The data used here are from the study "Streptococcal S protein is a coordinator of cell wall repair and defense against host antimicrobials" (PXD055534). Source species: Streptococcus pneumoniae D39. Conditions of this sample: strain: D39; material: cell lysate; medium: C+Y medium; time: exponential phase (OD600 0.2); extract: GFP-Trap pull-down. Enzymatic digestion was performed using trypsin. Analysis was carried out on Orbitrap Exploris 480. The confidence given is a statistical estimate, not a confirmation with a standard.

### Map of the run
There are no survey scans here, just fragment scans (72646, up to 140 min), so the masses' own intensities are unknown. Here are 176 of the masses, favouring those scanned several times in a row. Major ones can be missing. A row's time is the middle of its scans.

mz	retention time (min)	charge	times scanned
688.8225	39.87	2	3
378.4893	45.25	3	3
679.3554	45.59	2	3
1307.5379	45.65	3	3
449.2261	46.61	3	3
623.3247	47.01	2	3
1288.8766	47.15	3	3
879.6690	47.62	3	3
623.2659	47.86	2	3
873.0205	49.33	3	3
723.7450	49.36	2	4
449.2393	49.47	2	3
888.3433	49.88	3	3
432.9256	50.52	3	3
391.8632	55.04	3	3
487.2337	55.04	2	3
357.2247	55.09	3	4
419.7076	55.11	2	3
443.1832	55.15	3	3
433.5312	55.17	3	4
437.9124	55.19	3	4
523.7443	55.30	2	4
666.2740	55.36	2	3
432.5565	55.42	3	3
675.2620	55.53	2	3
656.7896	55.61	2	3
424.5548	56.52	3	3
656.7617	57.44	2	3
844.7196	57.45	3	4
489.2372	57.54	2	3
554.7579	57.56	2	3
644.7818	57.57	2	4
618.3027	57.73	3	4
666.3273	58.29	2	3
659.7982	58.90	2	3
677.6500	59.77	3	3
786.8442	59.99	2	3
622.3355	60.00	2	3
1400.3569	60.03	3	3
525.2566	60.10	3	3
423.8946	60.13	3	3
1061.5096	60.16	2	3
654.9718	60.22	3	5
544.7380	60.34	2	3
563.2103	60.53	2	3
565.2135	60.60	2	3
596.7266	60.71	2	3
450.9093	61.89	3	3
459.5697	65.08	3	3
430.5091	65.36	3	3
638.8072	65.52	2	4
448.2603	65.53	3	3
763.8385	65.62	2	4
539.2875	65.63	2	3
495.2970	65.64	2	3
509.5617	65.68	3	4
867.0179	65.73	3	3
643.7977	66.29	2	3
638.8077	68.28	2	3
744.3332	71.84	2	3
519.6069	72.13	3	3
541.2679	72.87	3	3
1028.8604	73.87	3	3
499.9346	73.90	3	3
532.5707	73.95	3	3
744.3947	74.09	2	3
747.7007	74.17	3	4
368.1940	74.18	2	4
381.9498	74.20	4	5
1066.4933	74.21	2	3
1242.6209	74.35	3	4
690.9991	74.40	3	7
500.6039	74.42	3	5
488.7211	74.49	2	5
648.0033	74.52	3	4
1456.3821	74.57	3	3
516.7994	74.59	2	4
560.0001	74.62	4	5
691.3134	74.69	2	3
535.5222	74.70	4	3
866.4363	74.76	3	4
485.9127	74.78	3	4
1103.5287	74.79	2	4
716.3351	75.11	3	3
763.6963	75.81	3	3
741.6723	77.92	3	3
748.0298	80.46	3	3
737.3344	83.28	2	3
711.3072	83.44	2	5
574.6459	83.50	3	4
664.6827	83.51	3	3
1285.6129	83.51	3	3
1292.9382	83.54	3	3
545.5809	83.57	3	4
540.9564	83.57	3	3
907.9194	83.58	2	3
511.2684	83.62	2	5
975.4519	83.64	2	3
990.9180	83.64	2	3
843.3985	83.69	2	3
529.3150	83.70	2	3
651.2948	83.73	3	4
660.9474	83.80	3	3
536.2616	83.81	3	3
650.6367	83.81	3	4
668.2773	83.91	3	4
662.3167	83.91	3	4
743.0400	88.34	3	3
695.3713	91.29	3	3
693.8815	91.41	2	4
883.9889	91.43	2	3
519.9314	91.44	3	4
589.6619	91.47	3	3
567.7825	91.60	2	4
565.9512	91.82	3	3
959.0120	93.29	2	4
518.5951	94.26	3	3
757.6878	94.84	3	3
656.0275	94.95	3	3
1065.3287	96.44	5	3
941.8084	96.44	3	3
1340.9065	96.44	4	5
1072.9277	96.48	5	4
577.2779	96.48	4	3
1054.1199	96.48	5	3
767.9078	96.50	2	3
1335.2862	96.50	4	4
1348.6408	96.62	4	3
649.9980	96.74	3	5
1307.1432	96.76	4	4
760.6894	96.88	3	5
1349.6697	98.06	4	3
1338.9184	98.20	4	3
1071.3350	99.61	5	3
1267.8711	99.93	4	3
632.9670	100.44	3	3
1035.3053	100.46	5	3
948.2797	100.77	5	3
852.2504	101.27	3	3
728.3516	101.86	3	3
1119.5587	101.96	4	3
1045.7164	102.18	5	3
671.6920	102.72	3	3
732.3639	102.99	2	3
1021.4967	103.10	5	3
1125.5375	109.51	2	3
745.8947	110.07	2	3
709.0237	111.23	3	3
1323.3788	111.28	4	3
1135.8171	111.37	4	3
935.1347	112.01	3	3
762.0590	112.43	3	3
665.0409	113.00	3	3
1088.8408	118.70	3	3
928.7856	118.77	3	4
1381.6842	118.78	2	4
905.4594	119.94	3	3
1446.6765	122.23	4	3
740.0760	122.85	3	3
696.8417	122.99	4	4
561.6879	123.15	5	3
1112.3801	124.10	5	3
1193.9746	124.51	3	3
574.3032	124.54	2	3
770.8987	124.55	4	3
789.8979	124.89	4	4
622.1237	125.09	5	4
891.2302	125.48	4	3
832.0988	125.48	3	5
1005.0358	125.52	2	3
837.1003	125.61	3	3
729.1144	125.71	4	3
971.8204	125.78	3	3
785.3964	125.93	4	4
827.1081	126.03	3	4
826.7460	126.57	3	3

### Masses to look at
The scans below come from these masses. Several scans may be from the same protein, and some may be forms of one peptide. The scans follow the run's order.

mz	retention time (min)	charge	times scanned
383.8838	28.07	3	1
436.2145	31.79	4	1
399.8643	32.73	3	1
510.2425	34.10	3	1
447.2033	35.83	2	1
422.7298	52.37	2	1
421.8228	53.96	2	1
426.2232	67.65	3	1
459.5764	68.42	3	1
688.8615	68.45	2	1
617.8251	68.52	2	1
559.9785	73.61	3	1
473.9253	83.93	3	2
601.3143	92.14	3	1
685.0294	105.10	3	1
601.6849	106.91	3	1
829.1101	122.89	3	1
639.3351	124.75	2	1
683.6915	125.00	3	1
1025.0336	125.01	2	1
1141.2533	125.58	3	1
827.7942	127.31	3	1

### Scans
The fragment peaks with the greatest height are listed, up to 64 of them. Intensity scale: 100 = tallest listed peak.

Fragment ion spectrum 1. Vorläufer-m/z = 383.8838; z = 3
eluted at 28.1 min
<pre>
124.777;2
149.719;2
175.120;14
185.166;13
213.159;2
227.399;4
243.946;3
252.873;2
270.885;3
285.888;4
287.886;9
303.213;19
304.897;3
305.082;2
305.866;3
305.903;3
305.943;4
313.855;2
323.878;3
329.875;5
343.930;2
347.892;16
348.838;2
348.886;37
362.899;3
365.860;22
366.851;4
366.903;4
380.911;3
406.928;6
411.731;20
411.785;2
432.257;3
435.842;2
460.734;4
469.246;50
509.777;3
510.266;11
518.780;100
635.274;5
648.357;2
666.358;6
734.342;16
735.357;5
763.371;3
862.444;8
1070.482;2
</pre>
Peptide matches:
1. IVDRYAEKR [99%]
Annotation: y8++ = 518.780; y7++ = 469.246; y6++ = 411.731; y2+ = 303.213; y1+ = 175.120; a2+ = 185.166; y8-NH3++ = 510.266; y5+ = 666.358; y7-NH3++ = 460.734; y8-H2O++ = 509.777; y3+ = 432.257; b2+ = 213.159

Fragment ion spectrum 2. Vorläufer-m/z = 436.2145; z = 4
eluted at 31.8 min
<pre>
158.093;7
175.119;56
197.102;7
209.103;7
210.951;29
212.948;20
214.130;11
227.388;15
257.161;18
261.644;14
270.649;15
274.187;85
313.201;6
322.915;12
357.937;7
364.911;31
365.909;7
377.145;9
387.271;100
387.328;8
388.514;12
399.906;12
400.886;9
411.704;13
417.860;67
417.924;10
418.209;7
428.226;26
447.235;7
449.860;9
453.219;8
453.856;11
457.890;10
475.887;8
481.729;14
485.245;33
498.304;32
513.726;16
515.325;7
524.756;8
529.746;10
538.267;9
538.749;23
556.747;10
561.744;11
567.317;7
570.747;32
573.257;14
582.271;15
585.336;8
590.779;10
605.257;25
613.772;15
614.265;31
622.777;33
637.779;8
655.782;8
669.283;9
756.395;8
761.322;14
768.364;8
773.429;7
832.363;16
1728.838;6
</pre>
Peptide matches:
1. GRVDGM(+15.99)EAHGNSQIVR [99%]
Annotation: y3+ = 387.271; y2+ = 274.187; y1+ = 175.119; b5+ = 485.245; y4-NH3+ = 498.304; b11++ = 570.747; b12++ = 614.265; b4+ = 428.226; b12-H2O++ = 605.257; y2-NH3+ = 257.161; b8+ = 832.363; b10++ = 513.726; b7+ = 761.322; b2+ = 214.130; b11-H2O++ = 561.744; b13-H2O++ = 669.283; y7-NH3+ = 756.395; b8-CH4SO+ = 768.364; y5-NH3+ = 585.336; y4+ = 515.325; y8-NH3++ = 447.235; b2-NH3+ = 197.102; y7+ = 773.429; y1-NH3+ = 158.093; internal AH = 209.103; b3+ = 313.201

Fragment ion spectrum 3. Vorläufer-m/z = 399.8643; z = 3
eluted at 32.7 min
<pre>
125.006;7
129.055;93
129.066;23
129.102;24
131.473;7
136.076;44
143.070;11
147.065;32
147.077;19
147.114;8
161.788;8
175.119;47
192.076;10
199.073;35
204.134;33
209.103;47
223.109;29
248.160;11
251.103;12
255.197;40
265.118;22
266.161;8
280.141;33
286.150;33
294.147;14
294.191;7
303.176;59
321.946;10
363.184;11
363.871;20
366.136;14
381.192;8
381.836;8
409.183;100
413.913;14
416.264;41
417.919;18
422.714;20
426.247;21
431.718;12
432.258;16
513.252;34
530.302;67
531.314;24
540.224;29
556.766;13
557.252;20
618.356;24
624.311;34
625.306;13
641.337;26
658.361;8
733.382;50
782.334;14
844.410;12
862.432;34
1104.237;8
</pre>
Peptide matches:
1. AHAEMQNIQR [99%]
Annotation: b4+ = 409.183; y4+ = 530.302; y2+ = 303.176; y1+ = 175.119; b2+ = 209.103; y3+ = 416.264; y2-NH3+ = 286.150; b3+ = 280.141; b5+ = 540.224; y5-NH3+ = 641.337; b7+ = 782.334; y5+ = 658.361

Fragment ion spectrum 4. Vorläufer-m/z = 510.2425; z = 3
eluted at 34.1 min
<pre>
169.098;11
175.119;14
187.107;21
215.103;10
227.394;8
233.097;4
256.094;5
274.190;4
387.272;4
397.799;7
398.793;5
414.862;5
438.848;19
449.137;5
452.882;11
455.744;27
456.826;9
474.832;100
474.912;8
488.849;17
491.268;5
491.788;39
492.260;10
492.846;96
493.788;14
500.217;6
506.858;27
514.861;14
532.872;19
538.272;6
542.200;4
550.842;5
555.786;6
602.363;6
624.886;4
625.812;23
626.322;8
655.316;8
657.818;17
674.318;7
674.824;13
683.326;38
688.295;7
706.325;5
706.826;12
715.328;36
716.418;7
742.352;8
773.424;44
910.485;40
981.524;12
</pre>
Relative to scan 2, the neutral mass is about 213.12 Da lighter. Shared peaks include that scan's y1+, y2+, y3+ and y7+. Moved by the same mass: scan 2's b4+ to 215.103 (b2+ here).
Peptide matches:
1. VDGM(+15.99)EAHGNSQIVR [99%]
Annotation: y7+ = 773.424; y8+ = 910.485; y13-CH4SO++ = 683.326; y13++ = 715.328; y8++ = 455.744; y12-CH4SO++ = 625.812; a2+ = 187.107; y12++ = 657.818; y1+ = 175.119; y13-NH3++ = 706.826; y9+ = 981.524; b2+ = 215.103; y5+ = 602.363; y10++ = 555.786; y13-H2O++ = 706.325; y9++ = 491.268; internal DGM(+15.99)E = 449.137; y2+ = 274.190; y3+ = 387.272

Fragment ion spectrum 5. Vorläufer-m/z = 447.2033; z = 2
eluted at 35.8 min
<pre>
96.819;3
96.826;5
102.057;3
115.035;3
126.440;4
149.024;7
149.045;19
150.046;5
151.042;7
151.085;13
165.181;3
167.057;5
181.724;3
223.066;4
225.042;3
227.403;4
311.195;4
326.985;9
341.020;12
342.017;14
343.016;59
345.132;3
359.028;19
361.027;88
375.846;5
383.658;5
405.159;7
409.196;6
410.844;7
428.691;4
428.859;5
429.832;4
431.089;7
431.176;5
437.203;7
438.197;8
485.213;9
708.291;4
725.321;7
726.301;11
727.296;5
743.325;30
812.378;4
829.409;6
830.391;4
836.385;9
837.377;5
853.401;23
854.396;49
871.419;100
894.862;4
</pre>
Peptide matches: no peptide assigned

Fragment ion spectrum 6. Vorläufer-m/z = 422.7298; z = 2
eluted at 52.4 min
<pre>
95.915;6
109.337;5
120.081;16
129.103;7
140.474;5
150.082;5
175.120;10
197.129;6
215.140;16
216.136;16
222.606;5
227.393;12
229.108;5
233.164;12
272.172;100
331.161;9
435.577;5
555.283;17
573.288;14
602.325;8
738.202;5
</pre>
Peptide matches:
1. TAASLEPR [90%]
Annotation: y2+ = 272.172; b6-H2O+ = 555.283; a3+ = 216.136; b6+ = 573.288; y1+ = 175.120; b4+ = 331.161

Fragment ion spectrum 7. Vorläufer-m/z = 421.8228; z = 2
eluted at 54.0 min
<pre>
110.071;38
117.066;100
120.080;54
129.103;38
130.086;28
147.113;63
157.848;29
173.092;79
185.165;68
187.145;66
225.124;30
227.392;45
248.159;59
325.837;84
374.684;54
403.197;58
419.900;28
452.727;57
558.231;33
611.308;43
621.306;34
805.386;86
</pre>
Peptide matches: unknown

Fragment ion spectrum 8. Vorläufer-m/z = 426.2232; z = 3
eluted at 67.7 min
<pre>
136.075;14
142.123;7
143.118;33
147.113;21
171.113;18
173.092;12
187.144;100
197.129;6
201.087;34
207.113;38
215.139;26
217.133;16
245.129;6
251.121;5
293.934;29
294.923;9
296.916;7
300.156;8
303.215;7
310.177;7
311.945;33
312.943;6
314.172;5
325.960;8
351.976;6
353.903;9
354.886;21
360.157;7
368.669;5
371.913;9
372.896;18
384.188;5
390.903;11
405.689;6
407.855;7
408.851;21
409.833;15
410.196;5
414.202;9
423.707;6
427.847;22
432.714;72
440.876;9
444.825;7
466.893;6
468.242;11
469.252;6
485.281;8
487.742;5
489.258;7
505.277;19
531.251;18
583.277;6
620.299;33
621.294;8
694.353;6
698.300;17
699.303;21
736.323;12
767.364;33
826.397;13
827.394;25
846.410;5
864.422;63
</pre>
Peptide matches:
1. VAELPFDSDRK [99%]
Annotation: y7++ = 432.714; y7+ = 864.422; a2+ = 143.118; y5+ = 620.299; y6+ = 767.364; y1+ = 147.113; y4+ = 505.277; b2+ = 171.113; b3+ = 300.156; y8++ = 489.258; internal PFD = 360.157; y2+ = 303.215; y7-H2O++ = 423.707; y7-H2O+ = 846.410; internal AEL = 314.172; y6++ = 384.188

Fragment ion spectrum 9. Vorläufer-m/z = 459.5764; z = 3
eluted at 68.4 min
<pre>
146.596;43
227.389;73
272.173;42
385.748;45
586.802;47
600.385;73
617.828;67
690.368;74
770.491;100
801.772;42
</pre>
Peptide matches:
1. AAGDYEGLSKLPR [90%]
Annotation: y7+ = 770.491; y5+ = 600.385; y11++ = 617.828; y7++ = 385.748; y2+ = 272.173

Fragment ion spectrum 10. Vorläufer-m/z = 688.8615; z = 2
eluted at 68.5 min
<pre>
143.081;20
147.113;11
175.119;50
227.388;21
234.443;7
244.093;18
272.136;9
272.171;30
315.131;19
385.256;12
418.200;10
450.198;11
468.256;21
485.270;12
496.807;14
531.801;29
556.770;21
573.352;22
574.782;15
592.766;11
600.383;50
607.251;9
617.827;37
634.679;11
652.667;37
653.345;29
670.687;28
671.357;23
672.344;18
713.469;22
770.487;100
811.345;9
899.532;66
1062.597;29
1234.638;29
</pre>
Same neutral mass as scan 9, at another charge and at about the same time. Shared peaks include scan 9's y2+, y5+, y7+ and y11++.
Peptide matches:
1. AAGDYEGLSKLPR [99%]
Annotation: y7+ = 770.487; y8+ = 899.532; y5+ = 600.383; y1+ = 175.119; y11++ = 617.827; y2+ = 272.171; y12++ = 653.345; y9++ = 531.801; y11+ = 1234.638; y9+ = 1062.597; y6+ = 713.469; b2+ = 143.081; b4+ = 315.131; internal AGD = 244.093; y3+ = 385.256

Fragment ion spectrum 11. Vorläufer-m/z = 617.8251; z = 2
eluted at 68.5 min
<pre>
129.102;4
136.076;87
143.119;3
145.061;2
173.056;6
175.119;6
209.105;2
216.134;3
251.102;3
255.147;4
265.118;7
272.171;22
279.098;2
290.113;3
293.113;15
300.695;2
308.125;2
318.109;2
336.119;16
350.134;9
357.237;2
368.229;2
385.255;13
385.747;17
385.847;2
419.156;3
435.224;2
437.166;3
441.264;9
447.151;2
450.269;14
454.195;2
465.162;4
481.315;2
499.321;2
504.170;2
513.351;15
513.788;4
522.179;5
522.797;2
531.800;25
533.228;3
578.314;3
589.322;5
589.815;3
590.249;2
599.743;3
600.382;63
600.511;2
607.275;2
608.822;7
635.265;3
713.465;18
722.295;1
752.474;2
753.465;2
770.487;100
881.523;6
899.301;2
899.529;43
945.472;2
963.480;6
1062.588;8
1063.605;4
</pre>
Against scan 9, this peptide measures about 142.07 Da lighter. The peaks in common include that scan's y2+, y5+, y7+ and y7++.
Peptide matches:
1. GDYEGLSKLPR [99%]
Annotation: y7+ = 770.487; imm(Y) = 136.076; y5+ = 600.382; y8+ = 899.529; y9++ = 531.800; y2+ = 272.171; y6+ = 713.465; y7++ = 385.747; b3+ = 336.119; y4+ = 513.351; internal YE = 293.113; y8++ = 450.269; y3+ = 385.255; y8-H2O++ = 441.264; internal YEG = 350.134; y9+ = 1062.588; internal YE-CO = 265.118; prec-H2O++ = 608.822; y1+ = 175.119; b9+ = 963.480; b2+ = 173.056; y8-H2O+ = 881.523; b5+ = 522.179; b4+ = 465.162; y2-NH3+ = 255.147; b6+ = 635.265; internal DY-CO = 251.102; a4+ = 437.166; internal SK = 216.134; a2+ = 145.061; y7-NH3+ = 753.465; b9-H2O+ = 945.472; y5++ = 300.695; internal DY = 279.098; a6+ = 607.275; y9-H2O++ = 522.797; b5-H2O+ = 504.170; y6++ = 357.237; y7-H2O+ = 752.474; a3+ = 308.125; b3-H2O+ = 318.109; b4-H2O+ = 447.151; y3-NH3+ = 368.229; b7+ = 722.295

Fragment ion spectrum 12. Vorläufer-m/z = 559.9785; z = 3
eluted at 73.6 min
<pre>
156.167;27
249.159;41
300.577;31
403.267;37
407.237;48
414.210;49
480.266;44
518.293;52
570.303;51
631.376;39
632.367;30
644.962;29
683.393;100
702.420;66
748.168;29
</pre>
Peptide matches:
1. YIHVGLYQAIDKQK picked at isotope +2 [99%]
Annotation: b6+ = 683.393; y6+ = 702.420; y4+ = 518.293; b5+ = 570.303; b3+ = 414.210; internal IHVG = 407.237; a2+ = 249.159; y5+ = 631.376; y3+ = 403.267

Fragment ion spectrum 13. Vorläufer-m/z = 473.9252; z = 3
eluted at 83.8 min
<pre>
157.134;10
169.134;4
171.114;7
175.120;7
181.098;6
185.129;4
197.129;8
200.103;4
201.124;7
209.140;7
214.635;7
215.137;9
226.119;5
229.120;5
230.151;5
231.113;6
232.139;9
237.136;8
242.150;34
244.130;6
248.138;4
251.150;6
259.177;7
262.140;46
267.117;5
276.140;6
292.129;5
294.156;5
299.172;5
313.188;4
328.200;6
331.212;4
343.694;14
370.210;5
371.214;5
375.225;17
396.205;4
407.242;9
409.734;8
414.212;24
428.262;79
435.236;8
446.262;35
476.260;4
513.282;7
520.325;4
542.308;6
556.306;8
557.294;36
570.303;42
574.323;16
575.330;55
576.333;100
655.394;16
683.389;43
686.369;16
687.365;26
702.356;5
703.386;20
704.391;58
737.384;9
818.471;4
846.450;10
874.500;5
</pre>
Peptide matches:
1. YIHVGLYQAIDK [99%]
Annotation: y2+ = 262.140; b6+ = 683.389; b5+ = 570.303; y5-NH3+ = 557.294; y4+ = 446.262; b3+ = 414.212; y3+ = 375.225; y5+ = 574.323; a6+ = 655.394; b7+ = 846.450; internal IHVG = 407.242; y6+ = 737.384; y5-H2O+ = 556.306; b4+ = 513.282; y2-H2O+ = 244.130; a5+ = 542.308; internal HVG = 294.156; b4-H2O++ = 248.138; internal QAI = 313.188; b3-H2O+ = 396.205

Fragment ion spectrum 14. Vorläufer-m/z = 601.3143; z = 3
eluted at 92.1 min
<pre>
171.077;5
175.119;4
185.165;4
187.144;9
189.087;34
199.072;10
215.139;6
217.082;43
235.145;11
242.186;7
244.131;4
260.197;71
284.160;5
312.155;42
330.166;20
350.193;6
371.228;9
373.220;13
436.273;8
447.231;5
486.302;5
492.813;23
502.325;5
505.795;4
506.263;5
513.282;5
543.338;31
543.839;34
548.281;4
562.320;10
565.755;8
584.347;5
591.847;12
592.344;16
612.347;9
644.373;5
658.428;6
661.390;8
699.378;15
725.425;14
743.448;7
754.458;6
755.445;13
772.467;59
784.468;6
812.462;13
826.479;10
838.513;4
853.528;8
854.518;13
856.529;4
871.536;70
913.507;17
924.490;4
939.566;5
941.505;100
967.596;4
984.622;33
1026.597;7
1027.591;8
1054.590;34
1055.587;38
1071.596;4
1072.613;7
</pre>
Peptide matches:
1. VYSGVLQSGSYVLNTSK [60%]
Annotation: a2+ = 235.145; y5+ = 562.320; y6+ = 661.390; y6-NH3+ = 644.373; b5+ = 506.263; y8-H2O++ = 447.231

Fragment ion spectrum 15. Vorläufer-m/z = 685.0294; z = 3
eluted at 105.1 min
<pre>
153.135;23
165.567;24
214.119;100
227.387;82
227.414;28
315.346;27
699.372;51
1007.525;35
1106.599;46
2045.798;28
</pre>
Peptide matches:
1. VNIIDTPGHVDFTIEVQR [60%]
Annotation: b2+ = 214.119; y12++ = 699.372; y9+ = 1106.599; y8+ = 1007.525

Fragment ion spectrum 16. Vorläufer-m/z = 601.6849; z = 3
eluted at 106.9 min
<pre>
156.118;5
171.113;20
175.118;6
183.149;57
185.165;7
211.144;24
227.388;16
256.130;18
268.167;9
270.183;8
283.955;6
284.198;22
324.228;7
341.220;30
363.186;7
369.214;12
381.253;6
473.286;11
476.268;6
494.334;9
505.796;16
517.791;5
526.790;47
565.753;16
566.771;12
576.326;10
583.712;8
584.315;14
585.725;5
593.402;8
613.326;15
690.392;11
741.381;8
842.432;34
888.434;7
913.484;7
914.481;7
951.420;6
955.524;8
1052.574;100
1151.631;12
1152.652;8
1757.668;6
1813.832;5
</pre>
Peptide matches:
1. TGPIIGIVPITQHLSEK [99%]
Annotation: y9+ = 1052.574; internal PI-CO = 183.149; y9++ = 526.790; y7+ = 842.432; a4+ = 341.220; internal PI = 211.144; internal IIG = 284.198; internal IG = 171.113; b3+ = 256.130; y5+ = 613.326; b4+ = 369.214; y10+ = 1151.631; internal PITQHL = 690.392; y10++ = 576.326; internal GPI = 268.167; internal PIIGI = 494.334; internal PIIGIV = 593.402; y8+ = 955.524; y6+ = 741.381; internal PII = 324.228; y3+ = 363.186; y4+ = 476.268; y9-H2O++ = 517.791

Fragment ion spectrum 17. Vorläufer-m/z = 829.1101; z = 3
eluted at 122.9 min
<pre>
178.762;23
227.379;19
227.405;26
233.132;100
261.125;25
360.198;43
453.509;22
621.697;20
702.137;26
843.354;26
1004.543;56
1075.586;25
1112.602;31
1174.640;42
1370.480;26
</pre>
Peptide matches:
1. M(+15.99)IVSAGEVGHSIIVAPQDLASFVK picked at isotope +1 [60%]
Annotation: a2+ = 233.132; y9+ = 1004.543; b3+ = 360.198; y11+ = 1174.640; y22++ = 1112.602; y10+ = 1075.586; b2+ = 261.125

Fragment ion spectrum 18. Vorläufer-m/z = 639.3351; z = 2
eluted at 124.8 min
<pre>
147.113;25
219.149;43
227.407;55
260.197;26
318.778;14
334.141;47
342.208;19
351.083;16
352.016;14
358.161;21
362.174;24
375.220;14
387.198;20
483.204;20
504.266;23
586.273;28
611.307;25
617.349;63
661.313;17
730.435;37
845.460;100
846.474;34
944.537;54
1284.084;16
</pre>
Peptide matches:
1. ADFVDILEDIK [99%]
Annotation: y7+ = 845.460; y5+ = 617.349; y8+ = 944.537; b3+ = 334.141; y6+ = 730.435; y2+ = 260.197; y1+ = 147.113; internal DFV = 362.174; y4+ = 504.266; internal LED = 358.161; b6+ = 661.313; y3+ = 375.220

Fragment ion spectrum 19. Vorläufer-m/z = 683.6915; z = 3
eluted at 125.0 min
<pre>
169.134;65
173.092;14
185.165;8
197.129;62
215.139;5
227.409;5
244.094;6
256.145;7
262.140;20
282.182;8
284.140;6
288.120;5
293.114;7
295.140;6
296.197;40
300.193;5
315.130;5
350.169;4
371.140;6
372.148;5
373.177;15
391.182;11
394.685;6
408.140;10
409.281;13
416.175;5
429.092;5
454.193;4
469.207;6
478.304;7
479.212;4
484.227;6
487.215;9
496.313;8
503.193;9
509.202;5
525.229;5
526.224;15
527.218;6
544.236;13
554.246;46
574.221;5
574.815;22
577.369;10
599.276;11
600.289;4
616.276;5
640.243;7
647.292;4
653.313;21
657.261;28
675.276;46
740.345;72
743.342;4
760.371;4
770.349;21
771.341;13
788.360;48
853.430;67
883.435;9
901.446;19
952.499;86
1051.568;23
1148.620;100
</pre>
Peptide matches:
1. TADQAGMIIPVVISVYEDK [99%]
Annotation: y10+ = 1148.620; y8+ = 952.499; y6+ = 740.345; y7+ = 853.430; internal PV-CO = 169.134; internal PV = 197.129; b8+ = 788.360; y4+ = 554.246; b7+ = 675.276; internal PVV = 296.197; b7-H2O+ = 657.261; y9+ = 1051.568; y10++ = 574.815; y5+ = 653.313; b8-H2O+ = 770.349; y2+ = 262.140; b9+ = 901.446; b6-H2O+ = 526.224; b2+ = 173.092; b8-NH3+ = 771.341; internal IPVV = 409.281; b6+ = 544.236; y3+ = 391.182; internal YED = 408.140; b9-H2O+ = 883.435; b5+ = 487.215; internal VIS-H2O = 282.182; internal PVVIS = 496.313; internal YE = 293.114; b5-H2O+ = 469.207; internal DQ = 244.094; b4+ = 416.175; b3+ = 288.120; internal DQAG = 372.148; internal ADQ = 315.130; internal VIS = 300.193; a8+ = 760.371; internal SVYE = 479.212; internal SVY = 350.169

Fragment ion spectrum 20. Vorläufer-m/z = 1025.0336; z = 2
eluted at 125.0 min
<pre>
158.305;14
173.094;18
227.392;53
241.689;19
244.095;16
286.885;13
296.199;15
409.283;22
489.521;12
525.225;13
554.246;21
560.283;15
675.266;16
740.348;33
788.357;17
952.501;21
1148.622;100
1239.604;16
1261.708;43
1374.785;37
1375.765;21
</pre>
The same neutral mass as scan 19, in a different charge state and at about the same time. Recurring here: scan 19's b2+, b8+, y4+, y6+, y8+ and y10+.
Peptide matches:
1. TADQAGMIIPVVISVYEDK [90%]
Annotation: y10+ = 1148.622; y11+ = 1261.708; y12+ = 1374.785; y6+ = 740.348; internal IPVV = 409.283; y8+ = 952.501; y4+ = 554.246; b2+ = 173.094; b8+ = 788.357; internal DQ = 244.095; internal PVV = 296.199

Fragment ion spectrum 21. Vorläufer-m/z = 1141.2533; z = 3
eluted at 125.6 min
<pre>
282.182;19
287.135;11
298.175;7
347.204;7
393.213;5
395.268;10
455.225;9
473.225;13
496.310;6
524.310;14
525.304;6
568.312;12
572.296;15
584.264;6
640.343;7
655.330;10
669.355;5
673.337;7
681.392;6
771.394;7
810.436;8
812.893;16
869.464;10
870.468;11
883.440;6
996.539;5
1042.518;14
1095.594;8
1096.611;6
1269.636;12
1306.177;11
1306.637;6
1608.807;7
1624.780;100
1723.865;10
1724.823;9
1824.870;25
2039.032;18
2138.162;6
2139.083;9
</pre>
Peptide matches:
1. SAQPAILEPMMLVTITVPEENLGDVMGHVTAR picked at isotope +2 [90%]
Annotation: y15+ = 1624.780; y17+ = 1824.870; internal PAI = 282.182; y19+ = 2039.032; y15++ = 812.893; internal PMMLV = 572.296; internal PAILE = 524.310; y10+ = 1042.518; internal PMML = 473.225; b6+ = 568.312; y12+ = 1269.636; y8+ = 870.468; b3+ = 287.135; y16+ = 1723.865; internal PAIL = 395.268; b5+ = 455.225; b8+ = 810.436; y7+ = 771.394; internal TVP = 298.175; y6+ = 640.343; internal PMMLVT = 673.337; y3+ = 347.204; b7+ = 681.392

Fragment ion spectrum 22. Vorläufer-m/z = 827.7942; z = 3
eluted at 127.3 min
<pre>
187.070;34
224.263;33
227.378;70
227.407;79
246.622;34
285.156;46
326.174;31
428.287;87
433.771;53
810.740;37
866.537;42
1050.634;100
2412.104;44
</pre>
Peptide matches:
1. GVQLMLDAVIDYLPSPLDIPAIK [60%]
Annotation: y4+ = 428.287; y8++ = 433.771; b3+ = 285.156; y8+ = 866.537; internal DA = 187.070; internal PLD = 326.174

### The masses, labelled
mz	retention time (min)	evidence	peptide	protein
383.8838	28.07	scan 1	IVDRYAEKR	rpsN
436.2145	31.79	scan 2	GRVDGM(+15.99)EAHGNSQIVR	fusA
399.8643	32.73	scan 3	AHAEMQNIQR	grpE
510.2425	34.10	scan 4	VDGM(+15.99)EAHGNSQIVR	fusA
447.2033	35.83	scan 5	no label	-
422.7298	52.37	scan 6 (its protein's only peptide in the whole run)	TAASLEPR	dinG (rests on one peptide)
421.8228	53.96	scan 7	no label	-
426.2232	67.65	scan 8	VAELPFDSDRK	P-type Ca(2+) transporter (A0A0H2ZP05)
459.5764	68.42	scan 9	AAGDYEGLSKLPR	rpsN
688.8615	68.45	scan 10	AAGDYEGLSKLPR	rpsN
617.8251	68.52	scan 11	GDYEGLSKLPR	rpsN
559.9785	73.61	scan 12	YIHVGLYQAIDKQK picked at isotope +2	rimP
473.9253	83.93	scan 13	YIHVGLYQAIDK	rimP
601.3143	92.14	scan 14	VYSGVLQSGSYVLNTSK (uncertain)	fusA, if the peptide is right
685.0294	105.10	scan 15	VNIIDTPGHVDFTIEVQR (uncertain)	fusA, if the peptide is right
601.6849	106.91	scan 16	TGPIIGIVPITQHLSEK	Cys-tRNA(Pro)/Cys-tRNA(Cys) deacylase (A0A0H2ZNK1)
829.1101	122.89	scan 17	M(+15.99)IVSAGEVGHSIIVAPQDLASFVK picked at isotope +1 (uncertain)	Cys-tRNA(Pro)/Cys-tRNA(Cys) deacylase (A0A0H2ZNK1), if the peptide is right
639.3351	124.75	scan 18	ADFVDILEDIK	Cys-tRNA(Pro)/Cys-tRNA(Cys) deacylase (A0A0H2ZNK1)
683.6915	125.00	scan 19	TADQAGMIIPVVISVYEDK	rplK
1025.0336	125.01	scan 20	TADQAGMIIPVVISVYEDK	rplK
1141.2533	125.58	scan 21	SAQPAILEPMMLVTITVPEENLGDVMGHVTAR picked at isotope +2	fusA
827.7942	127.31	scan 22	GVQLMLDAVIDYLPSPLDIPAIK (uncertain)	fusA, if the peptide is right

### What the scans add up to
- Scans 1, 9, 10 and 11: 3 peptides of Small ribosomal subunit protein uS14 (rpsN, Q04MM3). These scans cover residues 16-24 and 29-41 of its 89 residues.
- Scans 2, 4 and 21: 3 peptides of Elongation factor G (fusA, Q04MH7). These scans cover residues 594-625 and 627-642 of its 693 residues. Scans 14, 15 and 22 may belong here too.
- Scans 12 and 13: 2 peptides of Ribosome maturation factor RimP (rimP, Q04LW4). These scans cover residues 103-116 of its 159 residues.
- Scans 16 and 18: 2 peptides of Cys-tRNA(Pro)/Cys-tRNA(Cys) deacylase (SPD_0871, A0A0H2ZNK1). These scans cover residues 55-71 and 150-160 of its 160 residues. Scan 17 may belong here too.